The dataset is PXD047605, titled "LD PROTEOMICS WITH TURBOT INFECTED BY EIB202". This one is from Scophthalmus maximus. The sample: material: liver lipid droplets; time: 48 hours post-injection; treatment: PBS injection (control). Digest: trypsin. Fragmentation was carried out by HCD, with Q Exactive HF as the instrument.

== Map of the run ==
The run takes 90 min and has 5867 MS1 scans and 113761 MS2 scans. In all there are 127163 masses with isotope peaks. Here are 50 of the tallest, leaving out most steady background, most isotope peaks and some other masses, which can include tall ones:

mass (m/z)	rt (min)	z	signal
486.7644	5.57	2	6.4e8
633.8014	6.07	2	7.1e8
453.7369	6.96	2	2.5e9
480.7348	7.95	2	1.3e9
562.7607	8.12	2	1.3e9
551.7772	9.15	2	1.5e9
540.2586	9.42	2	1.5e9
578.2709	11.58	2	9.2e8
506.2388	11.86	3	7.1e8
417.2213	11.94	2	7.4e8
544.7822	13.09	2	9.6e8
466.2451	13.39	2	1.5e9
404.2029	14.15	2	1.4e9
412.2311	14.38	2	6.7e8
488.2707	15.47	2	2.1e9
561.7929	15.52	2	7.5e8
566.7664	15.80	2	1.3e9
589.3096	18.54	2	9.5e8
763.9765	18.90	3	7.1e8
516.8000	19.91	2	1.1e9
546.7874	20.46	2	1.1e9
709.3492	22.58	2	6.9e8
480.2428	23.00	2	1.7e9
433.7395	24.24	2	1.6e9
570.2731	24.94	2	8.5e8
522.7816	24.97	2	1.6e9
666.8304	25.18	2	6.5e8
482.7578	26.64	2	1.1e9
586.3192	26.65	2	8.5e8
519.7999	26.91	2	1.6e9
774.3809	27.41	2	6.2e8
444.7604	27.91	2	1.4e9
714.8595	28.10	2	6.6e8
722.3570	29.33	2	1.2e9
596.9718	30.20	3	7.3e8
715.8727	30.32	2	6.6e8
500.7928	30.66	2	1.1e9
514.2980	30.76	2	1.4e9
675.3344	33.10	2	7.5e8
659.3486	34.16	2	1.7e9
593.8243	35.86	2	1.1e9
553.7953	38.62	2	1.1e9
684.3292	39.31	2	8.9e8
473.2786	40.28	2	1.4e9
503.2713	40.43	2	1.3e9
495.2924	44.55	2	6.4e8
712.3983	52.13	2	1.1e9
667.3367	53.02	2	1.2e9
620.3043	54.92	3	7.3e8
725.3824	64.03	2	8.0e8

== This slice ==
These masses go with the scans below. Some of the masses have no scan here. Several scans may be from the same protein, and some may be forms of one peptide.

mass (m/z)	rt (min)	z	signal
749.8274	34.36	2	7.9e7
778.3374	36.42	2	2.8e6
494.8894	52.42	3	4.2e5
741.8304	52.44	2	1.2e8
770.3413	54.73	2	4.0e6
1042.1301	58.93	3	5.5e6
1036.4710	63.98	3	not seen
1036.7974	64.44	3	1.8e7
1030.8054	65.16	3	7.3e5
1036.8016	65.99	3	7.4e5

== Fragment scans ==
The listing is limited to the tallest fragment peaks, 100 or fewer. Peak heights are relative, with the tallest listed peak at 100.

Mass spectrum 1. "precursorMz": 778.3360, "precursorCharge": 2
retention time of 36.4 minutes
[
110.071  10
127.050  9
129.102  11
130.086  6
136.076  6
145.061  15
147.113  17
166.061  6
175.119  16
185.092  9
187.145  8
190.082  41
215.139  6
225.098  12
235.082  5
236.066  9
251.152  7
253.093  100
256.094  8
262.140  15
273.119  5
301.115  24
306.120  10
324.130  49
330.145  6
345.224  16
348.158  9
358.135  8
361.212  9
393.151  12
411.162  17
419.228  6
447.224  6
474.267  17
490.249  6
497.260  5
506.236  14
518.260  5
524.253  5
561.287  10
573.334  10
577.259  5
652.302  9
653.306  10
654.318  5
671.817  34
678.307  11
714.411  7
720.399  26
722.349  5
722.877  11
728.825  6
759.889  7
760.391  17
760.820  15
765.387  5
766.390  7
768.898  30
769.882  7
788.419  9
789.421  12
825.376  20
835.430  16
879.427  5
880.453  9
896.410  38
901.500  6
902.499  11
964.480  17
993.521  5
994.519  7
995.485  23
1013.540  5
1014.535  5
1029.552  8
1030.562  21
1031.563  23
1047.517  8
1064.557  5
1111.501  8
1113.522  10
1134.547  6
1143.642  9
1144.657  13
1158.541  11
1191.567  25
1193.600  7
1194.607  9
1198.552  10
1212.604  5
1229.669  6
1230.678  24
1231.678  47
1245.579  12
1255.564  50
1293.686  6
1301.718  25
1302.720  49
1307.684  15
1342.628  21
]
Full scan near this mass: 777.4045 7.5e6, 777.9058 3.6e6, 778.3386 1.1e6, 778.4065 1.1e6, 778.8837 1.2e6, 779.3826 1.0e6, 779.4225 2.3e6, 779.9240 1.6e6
Assignments:
175.119	y_1+ +R
345.224	y_3+ +GL
474.267	y_4+ +E
573.334	y_5+ +V
720.399	y_6+ +F
835.430	y_7+ +D
964.480	y_8+ +E
1111.501	y_9+ +M(+15.99)
1198.552	y_10+ +S
1255.564	y_11+ +G
301.115	b_2+ +(+57.02)-DQ
358.135	b_3+ +G
1047.517	y_9-CH4SO+
1134.547	y_10-CH4SO+
1191.567	y_11-CH4SO+
145.061	a_1+
273.119	a_2+
Best candidate: (+57.02)-DQGSM(+15.99)EDFVEGLR (moderate, 65%) or D(+57.02)QGSM(+15.99)EDFVEGLR (very low, 5%) or none of these (very low, 30%)
Positional isomers that this scan does not fully resolve.
Protein: Putative myosin light polypeptide 6-like (SMAX5B_014436, A0A2U9C0Z9), if the peptide is right

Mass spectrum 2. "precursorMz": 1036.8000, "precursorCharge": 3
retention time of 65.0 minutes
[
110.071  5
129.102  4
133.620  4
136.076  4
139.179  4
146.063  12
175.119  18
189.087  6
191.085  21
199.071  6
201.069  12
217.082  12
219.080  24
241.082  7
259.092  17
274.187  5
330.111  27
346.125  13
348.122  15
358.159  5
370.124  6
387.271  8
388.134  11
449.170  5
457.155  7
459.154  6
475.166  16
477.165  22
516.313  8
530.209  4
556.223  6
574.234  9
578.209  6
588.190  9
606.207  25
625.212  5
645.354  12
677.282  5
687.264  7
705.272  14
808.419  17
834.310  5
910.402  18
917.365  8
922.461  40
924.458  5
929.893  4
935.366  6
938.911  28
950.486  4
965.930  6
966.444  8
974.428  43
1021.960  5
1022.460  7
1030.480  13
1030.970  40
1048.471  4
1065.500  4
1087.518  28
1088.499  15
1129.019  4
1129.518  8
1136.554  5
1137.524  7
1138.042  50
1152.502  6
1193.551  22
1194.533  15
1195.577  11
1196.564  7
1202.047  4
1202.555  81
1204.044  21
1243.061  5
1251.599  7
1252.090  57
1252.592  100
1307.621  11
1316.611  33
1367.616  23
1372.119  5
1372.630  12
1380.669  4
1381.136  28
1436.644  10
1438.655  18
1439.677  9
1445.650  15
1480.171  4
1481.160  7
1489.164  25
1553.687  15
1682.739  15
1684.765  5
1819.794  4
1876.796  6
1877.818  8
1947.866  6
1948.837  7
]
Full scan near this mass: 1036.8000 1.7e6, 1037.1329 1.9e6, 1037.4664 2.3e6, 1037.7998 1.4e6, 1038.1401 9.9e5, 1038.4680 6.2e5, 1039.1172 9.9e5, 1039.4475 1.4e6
Assignments:
175.119	y_1+ +R
274.187	y_2+ +V
387.271	y_3+ +L
516.313	y_4+ +E
645.354	y_5+ +E
808.419	y_6+ +Y
922.461	y_7+ +N
1195.577	y_9+ +C(+57.02)I
1252.592	y_10+ +G
1367.616	y_11+ +N(+0.98)
1438.655	y_12+ +A
1553.687	y_13+ +D
1682.739	y_14+ +E
1819.794	y_15+ +H
910.402	y_15++
1876.796	y_16+ +G
938.911	y_16++
1947.866	y_17+ +A
974.428	y_17++
1030.970	y_18++ +L
1087.518	y_19++ +L
1138.042	y_20++ +T
1202.555	y_21++ +E
1252.090	y_22++ +V
1316.611	y_23++ +E
1381.136	y_24++ +E
1445.650	y_25++ +E
1489.164	y_26++ +S
219.080	b_2+ +MS
348.122	b_3+ +E
477.165	b_4+ +E
606.207	b_5+ +E
705.272	b_6+ +V
834.310	b_7+ +E
935.366	b_8+ +T
929.893	y_16-H2O++
1021.960	y_18-H2O++
1022.460	y_18-NH3++
1129.019	y_20-H2O++
1129.518	y_20-NH3++
1193.551	y_21-H2O++
1307.621	y_23-H2O++
1372.119	y_24-H2O++
1372.630	y_24-NH3++
1436.644	y_25-H2O++
1480.171	y_26-H2O++
201.069	b_2-H2O+
330.111	b_3-H2O+
459.154	b_4-H2O+
588.190	b_5-H2O+
687.264	b_6-H2O+
917.365	b_8-H2O+
191.085	a_2+
449.170	a_4+
578.209	a_5+
677.282	a_6+
189.087	int(SE-CO)
199.071	int(SE-H2O)
217.082	int(SE)
241.082	int(EE-H2O)
259.092	int(EE)
346.125	int(SEE)
358.159	int(EEV)
370.124	int(EEE-H2O)
388.134	int(EEE)
475.166	int(SEEE)
110.071	imm. H
136.076	imm. Y
Best candidate: MSEEEVETLLAGHEDAN(+0.98)GC(+57.02)INYEELVR (very high, 99%)
Protein: Putative myosin light polypeptide 6-like (SMAX5B_014436, A0A2U9C0Z9)

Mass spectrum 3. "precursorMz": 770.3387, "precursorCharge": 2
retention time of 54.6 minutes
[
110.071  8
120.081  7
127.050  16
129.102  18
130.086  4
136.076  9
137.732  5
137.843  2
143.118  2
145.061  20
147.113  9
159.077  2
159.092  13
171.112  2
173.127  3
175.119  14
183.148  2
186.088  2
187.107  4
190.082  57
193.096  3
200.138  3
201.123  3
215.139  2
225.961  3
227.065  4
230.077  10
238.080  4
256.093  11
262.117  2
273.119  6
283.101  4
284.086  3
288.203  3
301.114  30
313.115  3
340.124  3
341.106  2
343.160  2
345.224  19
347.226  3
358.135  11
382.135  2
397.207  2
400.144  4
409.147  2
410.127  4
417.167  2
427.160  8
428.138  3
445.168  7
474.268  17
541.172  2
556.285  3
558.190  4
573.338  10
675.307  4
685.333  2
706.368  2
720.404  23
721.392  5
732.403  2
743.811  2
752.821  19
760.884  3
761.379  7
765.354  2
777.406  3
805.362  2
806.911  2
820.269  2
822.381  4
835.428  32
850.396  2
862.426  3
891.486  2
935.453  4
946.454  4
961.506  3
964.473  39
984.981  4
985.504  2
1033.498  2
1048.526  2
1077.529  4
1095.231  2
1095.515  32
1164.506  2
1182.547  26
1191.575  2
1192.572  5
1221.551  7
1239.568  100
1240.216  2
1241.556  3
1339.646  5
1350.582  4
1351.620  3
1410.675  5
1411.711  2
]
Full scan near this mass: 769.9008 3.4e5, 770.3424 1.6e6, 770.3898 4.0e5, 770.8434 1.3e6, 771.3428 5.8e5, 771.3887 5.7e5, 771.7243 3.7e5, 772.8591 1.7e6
Assignments:
175.119	y_1+ +R
288.203	y_2+ +L
345.224	y_3+ +G
474.268	y_4+ +E
573.338	y_5+ +V
720.404	y_6+ +F
835.428	y_7+ +D
964.473	y_8+ +E
1095.515	y_9+ +M
1182.547	y_10+ +S
1239.568	y_11+ +G
301.114	b_2+ +(+57.02)-DQ
358.135	b_3+ +G
445.168	b_4+ +S
946.454	y_8-H2O+
1221.551	y_11-H2O+
675.307	y_12-H2O++
283.101	b_2-H2O+
284.086	b_2-NH3+
340.124	b_3-H2O+
341.106	b_3-NH3+
427.160	b_4-H2O+
428.138	b_4-NH3+
145.061	a_1+
273.119	a_2+
143.118	int(GL-CO)
171.112	int(GL)
186.088	int(QG)
120.081	imm. F
Best candidate: (+57.02)-DQGSMEDFVEGLR (low, 55%) or D(+57.02)QGSMEDFVEGLR (very low, 15%) or none of these (very low, 30%)
Positional isomers that this scan does not fully resolve.
Protein: Putative myosin light polypeptide 6-like (SMAX5B_014436, A0A2U9C0Z9), if the peptide is right

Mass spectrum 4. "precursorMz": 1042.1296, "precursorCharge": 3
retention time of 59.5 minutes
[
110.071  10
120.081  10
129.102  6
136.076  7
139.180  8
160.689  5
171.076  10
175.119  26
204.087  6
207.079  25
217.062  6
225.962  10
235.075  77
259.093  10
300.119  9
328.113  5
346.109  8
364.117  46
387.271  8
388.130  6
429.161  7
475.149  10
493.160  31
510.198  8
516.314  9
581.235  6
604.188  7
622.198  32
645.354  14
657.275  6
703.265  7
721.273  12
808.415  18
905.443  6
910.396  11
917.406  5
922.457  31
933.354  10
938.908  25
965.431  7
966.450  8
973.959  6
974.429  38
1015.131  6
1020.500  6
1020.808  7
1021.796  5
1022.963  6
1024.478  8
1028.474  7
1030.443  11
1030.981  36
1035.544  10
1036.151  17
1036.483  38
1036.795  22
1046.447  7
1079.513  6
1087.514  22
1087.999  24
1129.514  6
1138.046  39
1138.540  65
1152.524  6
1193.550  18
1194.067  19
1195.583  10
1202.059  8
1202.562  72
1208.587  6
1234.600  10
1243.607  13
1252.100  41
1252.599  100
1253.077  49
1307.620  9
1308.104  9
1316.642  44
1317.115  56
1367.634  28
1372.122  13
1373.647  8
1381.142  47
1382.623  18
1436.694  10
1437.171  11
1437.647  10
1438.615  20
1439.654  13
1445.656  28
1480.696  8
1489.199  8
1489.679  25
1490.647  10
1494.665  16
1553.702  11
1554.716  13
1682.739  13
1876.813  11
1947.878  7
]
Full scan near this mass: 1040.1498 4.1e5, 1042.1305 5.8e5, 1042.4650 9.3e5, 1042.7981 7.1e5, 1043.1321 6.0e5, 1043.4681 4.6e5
Relative to scan 2, this peptide measures about 15.99 Da heavier. The peaks in common include that scan's y_17++, y_18++, y_19++, y_20++, y_21++, y_22++, y_24++ and y_25++. Moved by the same mass: that scan's b_2+ to 235.075, b_3+ to 364.117, b_4+ to 493.160, b_5+ to 622.198, b_6+ to 721.273.
Assignments:
175.119	y_1+ +R
387.271	y_3+ +LV
516.314	y_4+ +E
645.354	y_5+ +E
808.415	y_6+ +Y
922.457	y_7+ +N
1035.544	y_8+ +I
1195.583	y_9+ +C(+57.02)
1252.599	y_10+ +G
1367.634	y_11+ +N(+0.98)
1553.702	y_13+ +DA
1682.739	y_14+ +E
910.396	y_15++ +H
1876.813	y_16+ +G
938.908	y_16++
1947.878	y_17+ +A
974.429	y_17++
1030.981	y_18++ +L
1087.514	y_19++ +L
1138.046	y_20++ +T
1202.562	y_21++ +E
1252.100	y_22++ +V
1381.142	y_24++ +EE
1445.656	y_25++ +E
1489.199	y_26++ +S
235.075	b_2+ +M(+15.99)S
364.117	b_3+ +E
493.160	b_4+ +E
622.198	b_5+ +E
721.273	b_6+ +V
905.443	y_7-NH3+
1234.600	y_10-H2O+
965.431	y_17-H2O++
1129.514	y_20-NH3++
1193.550	y_21-H2O++
1194.067	y_21-NH3++
1307.620	y_23-H2O++
1308.104	y_23-NH3++
1372.122	y_24-H2O++
1437.171	y_25-NH3++
171.076	b_2-CH4SO+
217.062	b_2-H2O+
300.119	b_3-CH4SO+
346.109	b_3-H2O+
429.161	b_4-CH4SO+
475.149	b_4-H2O+
604.188	b_5-H2O+
657.275	b_6-CH4SO+
703.265	b_6-H2O+
933.354	b_8-H2O+
1046.447	b_9-H2O+
207.079	a_2+
259.093	int(EE)
110.071	imm. H
136.076	imm. Y
1138.540	y_20++ M+1
1554.716	y_13+ M+1
Best candidate: M(+15.99)SEEEVETLLAGHEDAN(+0.98)GC(+57.02)INYEELVR (very high, 99%)
Protein: Putative myosin light polypeptide 6-like (SMAX5B_014436, A0A2U9C0Z9)

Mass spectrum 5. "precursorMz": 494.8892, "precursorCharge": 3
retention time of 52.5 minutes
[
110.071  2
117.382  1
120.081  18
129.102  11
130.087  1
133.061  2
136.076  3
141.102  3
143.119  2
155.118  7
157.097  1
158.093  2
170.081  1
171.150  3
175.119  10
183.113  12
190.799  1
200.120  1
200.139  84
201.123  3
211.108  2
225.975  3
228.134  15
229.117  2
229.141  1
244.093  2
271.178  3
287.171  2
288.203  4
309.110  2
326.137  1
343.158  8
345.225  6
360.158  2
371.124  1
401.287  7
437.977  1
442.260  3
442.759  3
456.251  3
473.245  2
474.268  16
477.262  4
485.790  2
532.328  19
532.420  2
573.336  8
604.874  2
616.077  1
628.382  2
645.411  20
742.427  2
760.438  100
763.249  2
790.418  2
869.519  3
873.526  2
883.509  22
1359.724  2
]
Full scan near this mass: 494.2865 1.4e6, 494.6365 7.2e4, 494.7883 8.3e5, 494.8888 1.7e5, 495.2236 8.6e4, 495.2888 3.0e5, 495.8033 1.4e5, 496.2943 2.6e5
Assignments:
175.119	y_1+ +R
288.203	y_2+ +L
345.225	y_3+ +G
474.268	y_4+ +E
573.336	y_5+ +V
287.171	y_5++
244.093	b_2+ +DQ
763.249	b_7+
158.093	y_1-NH3+
271.178	y_2-NH3+
371.124	b_4-NH3+
120.081	imm. F
Best candidate: DQGSMEDFVEGLR (very high, 99%)
Protein: Putative myosin light polypeptide 6-like (SMAX5B_014436, A0A2U9C0Z9)
Probable second peptide in the scan: NIDIMIIR/2 at m/z 494.29, with b_2+ 228.134, b_3+ 343.158, y_3+ 401.287, y_4+ 532.328, y_5+ 645.411, y_6+ 760.438, y_7+ 873.526

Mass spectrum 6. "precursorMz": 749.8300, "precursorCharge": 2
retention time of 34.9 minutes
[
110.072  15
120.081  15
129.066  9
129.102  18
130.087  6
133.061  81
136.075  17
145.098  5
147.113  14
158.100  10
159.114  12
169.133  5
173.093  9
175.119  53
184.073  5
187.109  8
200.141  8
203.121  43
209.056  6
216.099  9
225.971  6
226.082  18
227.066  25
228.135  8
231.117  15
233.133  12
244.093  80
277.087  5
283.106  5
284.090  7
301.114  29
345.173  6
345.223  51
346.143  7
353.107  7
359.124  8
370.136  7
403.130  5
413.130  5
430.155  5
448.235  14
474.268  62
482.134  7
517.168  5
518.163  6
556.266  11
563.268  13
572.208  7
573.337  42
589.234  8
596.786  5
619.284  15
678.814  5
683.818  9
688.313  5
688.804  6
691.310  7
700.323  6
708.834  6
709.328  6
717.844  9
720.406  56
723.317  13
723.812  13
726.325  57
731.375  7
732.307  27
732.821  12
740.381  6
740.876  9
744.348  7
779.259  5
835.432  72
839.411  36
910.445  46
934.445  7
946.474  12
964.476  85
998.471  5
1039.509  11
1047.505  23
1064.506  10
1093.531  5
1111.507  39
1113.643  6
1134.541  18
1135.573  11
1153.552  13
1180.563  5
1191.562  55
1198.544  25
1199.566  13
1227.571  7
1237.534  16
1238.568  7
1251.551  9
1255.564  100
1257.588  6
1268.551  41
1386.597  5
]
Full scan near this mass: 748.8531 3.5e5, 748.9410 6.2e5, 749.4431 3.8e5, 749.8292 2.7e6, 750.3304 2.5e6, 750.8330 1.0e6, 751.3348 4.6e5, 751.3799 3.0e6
Against scan 5, this peptide measures about 16.00 Da heavier. The peaks in common include that scan's b_2+, y_1+, y_3+, y_4+ and y_5+. Shifted by that mass: that scan's b_7+ to 779.259.
Assignments:
175.119	y_1+ +R
345.223	y_3+ +GL
474.268	y_4+ +E
573.337	y_5+ +V
720.406	y_6+ +F
835.432	y_7+ +D
964.476	y_8+ +E
1111.507	y_9+ +M(+15.99)
1198.544	y_10+ +S
1255.564	y_11+ +G
244.093	b_2+ +DQ
301.114	b_3+ +G
779.259	b_7+
1047.505	y_9-CH4SO+
1134.541	y_10-CH4SO+
1191.562	y_11-CH4SO+
619.284	y_11-H2O++
226.082	b_2-H2O+
227.066	b_2-NH3+
283.106	b_3-H2O+
284.090	b_3-NH3+
370.136	b_4-H2O+
517.168	b_5-H2O+
216.099	a_2+
277.087	int(M(+15.99)E)
120.081	imm. F
Best candidate: DQGSM(+15.99)EDFVEGLR (very high, 99%)
Protein: Putative myosin light polypeptide 6-like (SMAX5B_014436, A0A2U9C0Z9)

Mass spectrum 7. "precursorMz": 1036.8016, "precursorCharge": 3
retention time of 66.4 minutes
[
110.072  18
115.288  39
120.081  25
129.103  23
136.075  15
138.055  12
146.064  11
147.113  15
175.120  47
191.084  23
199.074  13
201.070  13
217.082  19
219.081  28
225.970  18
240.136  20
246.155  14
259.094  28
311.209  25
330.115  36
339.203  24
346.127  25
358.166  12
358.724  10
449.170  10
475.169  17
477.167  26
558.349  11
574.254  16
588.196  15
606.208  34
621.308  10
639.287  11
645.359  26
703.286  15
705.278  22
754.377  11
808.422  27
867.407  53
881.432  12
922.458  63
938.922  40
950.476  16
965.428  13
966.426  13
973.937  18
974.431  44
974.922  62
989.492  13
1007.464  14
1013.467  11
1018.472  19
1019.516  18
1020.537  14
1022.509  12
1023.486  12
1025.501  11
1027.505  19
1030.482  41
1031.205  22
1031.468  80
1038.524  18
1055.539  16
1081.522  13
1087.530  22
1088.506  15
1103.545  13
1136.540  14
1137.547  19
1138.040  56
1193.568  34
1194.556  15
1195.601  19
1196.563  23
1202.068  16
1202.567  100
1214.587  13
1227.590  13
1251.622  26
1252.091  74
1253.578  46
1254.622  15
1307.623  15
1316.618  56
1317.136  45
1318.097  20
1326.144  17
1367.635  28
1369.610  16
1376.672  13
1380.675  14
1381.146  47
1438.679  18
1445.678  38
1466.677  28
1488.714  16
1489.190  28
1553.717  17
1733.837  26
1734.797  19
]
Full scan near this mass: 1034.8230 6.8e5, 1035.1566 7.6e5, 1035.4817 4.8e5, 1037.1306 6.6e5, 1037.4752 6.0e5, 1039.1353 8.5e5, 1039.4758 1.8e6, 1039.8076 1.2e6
Assignments: nothing assigned
Best candidate: none found

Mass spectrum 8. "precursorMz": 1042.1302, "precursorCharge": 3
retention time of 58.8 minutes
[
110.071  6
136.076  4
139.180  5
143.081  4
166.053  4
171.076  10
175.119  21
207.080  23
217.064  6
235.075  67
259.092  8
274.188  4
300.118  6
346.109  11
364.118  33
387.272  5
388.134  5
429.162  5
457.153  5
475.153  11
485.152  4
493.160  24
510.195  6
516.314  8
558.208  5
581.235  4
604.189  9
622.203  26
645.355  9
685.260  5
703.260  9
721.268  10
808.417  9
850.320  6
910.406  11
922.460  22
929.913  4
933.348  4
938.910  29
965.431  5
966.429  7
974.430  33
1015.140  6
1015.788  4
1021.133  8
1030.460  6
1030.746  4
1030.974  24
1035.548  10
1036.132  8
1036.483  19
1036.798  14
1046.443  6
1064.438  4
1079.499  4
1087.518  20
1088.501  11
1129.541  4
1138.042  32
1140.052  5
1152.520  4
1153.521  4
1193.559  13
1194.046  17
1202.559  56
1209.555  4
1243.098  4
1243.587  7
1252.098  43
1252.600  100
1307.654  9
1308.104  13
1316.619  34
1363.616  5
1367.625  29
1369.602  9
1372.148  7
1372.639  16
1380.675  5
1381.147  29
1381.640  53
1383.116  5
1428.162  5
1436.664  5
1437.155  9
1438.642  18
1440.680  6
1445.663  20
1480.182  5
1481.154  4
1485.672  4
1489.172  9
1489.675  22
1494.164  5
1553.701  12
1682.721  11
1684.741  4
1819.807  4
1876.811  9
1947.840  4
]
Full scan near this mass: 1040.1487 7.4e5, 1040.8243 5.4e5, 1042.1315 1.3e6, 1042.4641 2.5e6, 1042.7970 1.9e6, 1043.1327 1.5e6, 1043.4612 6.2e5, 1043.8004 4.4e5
The same precursor as scan 4. Shared peaks include scan 4's y_18++, y_19++, y_20++, y_21++, y_22++, y_24++, y_25++ and y_26++.
Assignments:
175.119	y_1+ +R
274.188	y_2+ +V
387.272	y_3+ +L
516.314	y_4+ +E
645.355	y_5+ +E
808.417	y_6+ +Y
922.460	y_7+ +N
1035.548	y_8+ +I
1252.600	y_10+ +GC(+57.02)
1367.625	y_11+ +N(+0.98)
1438.642	y_12+ +A
1553.701	y_13+ +D
1682.721	y_14+ +E
1819.807	y_15+ +H
910.406	y_15++
1876.811	y_16+ +G
938.910	y_16++
1947.840	y_17+ +A
974.430	y_17++
1030.974	y_18++ +L
1087.518	y_19++ +L
1138.042	y_20++ +T
1202.559	y_21++ +E
1252.098	y_22++ +V
1316.619	y_23++ +E
1381.147	y_24++ +E
1445.663	y_25++ +E
1489.172	y_26++ +S
235.075	b_2+ +M(+15.99)S
364.118	b_3+ +E
493.160	b_4+ +E
622.203	b_5+ +E
721.268	b_6+ +V
850.320	b_7+ +E
1064.438	b_9+ +TL
929.913	y_16-H2O++
965.431	y_17-H2O++
1129.541	y_20-NH3++
1193.559	y_21-H2O++
1194.046	y_21-NH3++
1243.098	y_22-H2O++
1243.587	y_22-NH3++
1308.104	y_23-NH3++
1372.148	y_24-H2O++
1372.639	y_24-NH3++
1436.664	y_25-H2O++
1437.155	y_25-NH3++
1480.182	y_26-H2O++
171.076	b_2-CH4SO+
217.064	b_2-H2O+
300.118	b_3-CH4SO+
346.109	b_3-H2O+
429.162	b_4-CH4SO+
475.153	b_4-H2O+
558.208	b_5-CH4SO+
604.189	b_5-H2O+
703.260	b_6-H2O+
933.348	b_8-H2O+
1046.443	b_9-H2O+
207.080	a_2+
1036.132	parent-H2O+++
259.092	int(EE)
388.134	int(EEE)
110.071	imm. H
136.076	imm. Y
1381.640	y_24++ M+1
1489.675	y_26++ M+1
Best candidate: M(+15.99)SEEEVETLLAGHEDAN(+0.98)GC(+57.02)INYEELVR (very high, 99%)
Protein: Putative myosin light polypeptide 6-like (SMAX5B_014436, A0A2U9C0Z9)

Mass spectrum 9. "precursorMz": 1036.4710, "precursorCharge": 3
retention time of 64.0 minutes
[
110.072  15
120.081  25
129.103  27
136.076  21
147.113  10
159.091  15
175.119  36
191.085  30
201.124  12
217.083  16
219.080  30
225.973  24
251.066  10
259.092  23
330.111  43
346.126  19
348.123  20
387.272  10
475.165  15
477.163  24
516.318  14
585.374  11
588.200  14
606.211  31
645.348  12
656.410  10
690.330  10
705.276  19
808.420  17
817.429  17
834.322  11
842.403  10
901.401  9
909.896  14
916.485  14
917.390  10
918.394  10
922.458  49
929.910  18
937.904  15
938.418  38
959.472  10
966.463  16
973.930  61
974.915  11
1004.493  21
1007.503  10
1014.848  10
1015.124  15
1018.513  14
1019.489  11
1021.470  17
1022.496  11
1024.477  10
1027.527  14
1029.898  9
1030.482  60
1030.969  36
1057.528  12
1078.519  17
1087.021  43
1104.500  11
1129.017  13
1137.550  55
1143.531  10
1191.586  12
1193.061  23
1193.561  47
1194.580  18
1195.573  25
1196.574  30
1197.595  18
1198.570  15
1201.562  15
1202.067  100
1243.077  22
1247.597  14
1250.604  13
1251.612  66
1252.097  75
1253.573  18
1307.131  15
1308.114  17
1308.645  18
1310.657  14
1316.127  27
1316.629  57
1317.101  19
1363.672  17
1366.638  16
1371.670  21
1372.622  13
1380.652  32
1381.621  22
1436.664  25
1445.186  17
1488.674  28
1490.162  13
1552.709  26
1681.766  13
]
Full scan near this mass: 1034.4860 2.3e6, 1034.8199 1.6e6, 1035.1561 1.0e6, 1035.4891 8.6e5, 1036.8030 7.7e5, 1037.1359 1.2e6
Against scan 2, the neutral mass is about 0.99 Da lighter. The peaks in common include scan 2's b_7+, y_1+, y_3+, y_4+, y_5+, y_6+, y_7+ and y_9+. Shifted by that mass, divided by the ion's charge: scan 2's y_11+ to 1366.638, y_13+ to 1552.709, y_14+ to 1681.766, y_15++ to 909.896, y_16++ to 938.418.
Assignments:
175.119	y_1+ +R
387.272	y_3+ +LV
516.318	y_4+ +E
645.348	y_5+ +E
808.420	y_6+ +Y
922.458	y_7+ +N
1195.573	y_9+ +C(+57.02)I
1366.638	y_11+ +NG
1552.709	y_13+ +DA
1681.766	y_14+ +E
909.896	y_15++ +H
938.418	y_16++ +G
973.930	y_17++ +A
1030.482	y_18++ +L
1087.021	y_19++ +L
1137.550	y_20++ +T
1202.067	y_21++ +E
1251.612	y_22++ +V
1316.127	y_23++ +E
1380.652	y_24++ +E
1445.186	y_25++ +E
1488.674	y_26++ +S
219.080	b_2+ +MS
348.123	b_3+ +E
477.163	b_4+ +E
606.211	b_5+ +E
705.276	b_6+ +V
834.322	b_7+ +E
1018.513	y_8-NH3+
901.401	y_15-NH3++
929.910	y_16-NH3++
1021.470	y_18-H2O++
1078.519	y_19-NH3++
1129.017	y_20-NH3++
1193.061	y_21-H2O++
1193.561	y_21-NH3++
1243.077	y_22-NH3++
1307.131	y_23-H2O++
1436.664	y_25-NH3++
330.111	b_3-H2O+
588.200	b_5-H2O+
1143.531	b_10-H2O+
191.085	a_2+
217.083	int(SE)
259.092	int(EE)
346.126	int(SEE)
475.165	int(SEEE)
110.072	imm. H
136.076	imm. Y
1196.574	y_9+ M+1
1316.629	y_23++ M+1
Best candidate: MSEEEVETLLAGHEDANGC(+57.02)INYEELVR (very high, 99%)
Protein: Putative myosin light polypeptide 6-like (SMAX5B_014436, A0A2U9C0Z9)

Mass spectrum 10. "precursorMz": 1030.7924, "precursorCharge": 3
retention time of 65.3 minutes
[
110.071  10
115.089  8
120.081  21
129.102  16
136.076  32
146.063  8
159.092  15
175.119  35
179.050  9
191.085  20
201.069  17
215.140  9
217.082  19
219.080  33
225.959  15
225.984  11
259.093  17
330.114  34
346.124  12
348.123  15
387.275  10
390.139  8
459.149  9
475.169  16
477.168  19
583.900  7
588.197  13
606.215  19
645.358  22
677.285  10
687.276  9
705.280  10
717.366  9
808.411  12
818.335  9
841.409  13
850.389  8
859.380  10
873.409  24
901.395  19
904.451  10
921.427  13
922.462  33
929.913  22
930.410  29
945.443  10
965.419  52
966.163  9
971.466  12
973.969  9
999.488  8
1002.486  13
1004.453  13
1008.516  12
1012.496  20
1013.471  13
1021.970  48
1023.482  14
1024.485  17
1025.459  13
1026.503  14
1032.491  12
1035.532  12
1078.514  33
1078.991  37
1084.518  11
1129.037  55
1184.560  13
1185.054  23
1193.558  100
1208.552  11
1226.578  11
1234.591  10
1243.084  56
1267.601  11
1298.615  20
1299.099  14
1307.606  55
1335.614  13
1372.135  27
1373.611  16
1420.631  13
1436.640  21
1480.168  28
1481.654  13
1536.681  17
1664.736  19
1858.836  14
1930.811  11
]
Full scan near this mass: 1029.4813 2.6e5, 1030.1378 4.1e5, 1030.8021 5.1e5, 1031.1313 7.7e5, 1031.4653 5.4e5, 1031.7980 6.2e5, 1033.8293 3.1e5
Relative to scan 9, this peptide measures about 17.04 Da lighter. Recurring here: scan 9's b_4+, b_5+, b_6+, y_1+, y_3+, y_5+, y_6+ and y_7+. Moved by the same mass, divided by the ion's charge: that scan's y_14+ to 1664.736, y_15++ to 901.395, y_16++ to 929.913, y_17++ to 965.419, y_18++ to 1021.970.
Assignments:
175.119	y_1+ +R
387.275	y_3+ +LV
645.358	y_5+ +EE
808.411	y_6+ +Y
922.462	y_7+ +N
1035.532	y_8+ +I
1420.631	y_12+
1664.736	y_14+ +ED
901.395	y_15++ +H
1858.836	y_16+ +G
929.913	y_16++
965.419	y_17++ +A
1021.970	y_18++ +L
1078.514	y_19++ +L
1129.037	y_20++ +T
1193.558	y_21++ +E
1243.084	y_22++ +V
1307.606	y_23++ +E
1372.135	y_24++ +E
1436.640	y_25++ +E
1480.168	y_26++ +S
219.080	b_2+ +MS
348.123	b_3+ +E
477.168	b_4+ +E
606.215	b_5+ +E
705.280	b_6+ +V
904.451	y_7-H2O+
1234.591	y_10-H2O+
1013.471	y_18-NH3++
1184.560	y_21-H2O++
1185.054	y_21-NH3++
1298.615	y_23-H2O++
1299.099	y_23-NH3++
201.069	b_2-H2O+
330.114	b_3-H2O+
459.149	b_4-H2O+
588.197	b_5-H2O+
687.276	b_6-H2O+
191.085	a_2+
677.285	a_6+
215.140	int(TL)
217.082	int(SE)
259.093	int(EE)
346.124	int(SEE)
475.169	int(SEEE)
110.071	imm. H
136.076	imm. Y
930.410	y_16++ M+1
Best candidate: MSEEEVETLLAGHEDAN(-17.03)GC(+57.02)INYEELVR (moderate, 70%) or none of these (very low, 30%)
Protein: Putative myosin light polypeptide 6-like (SMAX5B_014436, A0A2U9C0Z9), if the peptide is right

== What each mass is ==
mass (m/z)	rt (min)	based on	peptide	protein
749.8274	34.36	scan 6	DQGSM(+15.99)EDFVEGLR	Putative myosin light polypeptide 6-like (A0A2U9C0Z9)
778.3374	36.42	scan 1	(+57.02)-DQGSM(+15.99)EDFVEGLR (uncertain)	Putative myosin light polypeptide 6-like (A0A2U9C0Z9), if the peptide is right
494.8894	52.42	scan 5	DQGSMEDFVEGLR	Putative myosin light polypeptide 6-like (A0A2U9C0Z9)
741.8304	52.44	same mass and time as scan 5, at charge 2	DQGSMEDFVEGLR	Putative myosin light polypeptide 6-like (A0A2U9C0Z9)
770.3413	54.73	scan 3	(+57.02)-DQGSMEDFVEGLR (uncertain)	Putative myosin light polypeptide 6-like (A0A2U9C0Z9), if the peptide is right
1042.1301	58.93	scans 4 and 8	M(+15.99)SEEEVETLLAGHEDAN(+0.98)GC(+57.02)INYEELVR	Putative myosin light polypeptide 6-like (A0A2U9C0Z9)
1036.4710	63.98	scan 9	MSEEEVETLLAGHEDANGC(+57.02)INYEELVR	Putative myosin light polypeptide 6-like (A0A2U9C0Z9)
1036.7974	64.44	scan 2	MSEEEVETLLAGHEDAN(+0.98)GC(+57.02)INYEELVR	Putative myosin light polypeptide 6-like (A0A2U9C0Z9)
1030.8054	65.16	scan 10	MSEEEVETLLAGHEDAN(-17.03)GC(+57.02)INYEELVR (uncertain)	Putative myosin light polypeptide 6-like (A0A2U9C0Z9), if the peptide is right
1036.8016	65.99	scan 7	unassigned	-

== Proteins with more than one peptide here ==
- Scans 2, 4, 5, 6, 8 and 9: 2 peptides of Putative myosin light polypeptide 6-like (SMAX5B_014436, A0A2U9C0Z9). These scans cover residues 82-94 and 120-146 of its 151 residues. Scans 1, 3 and 10 may belong here too.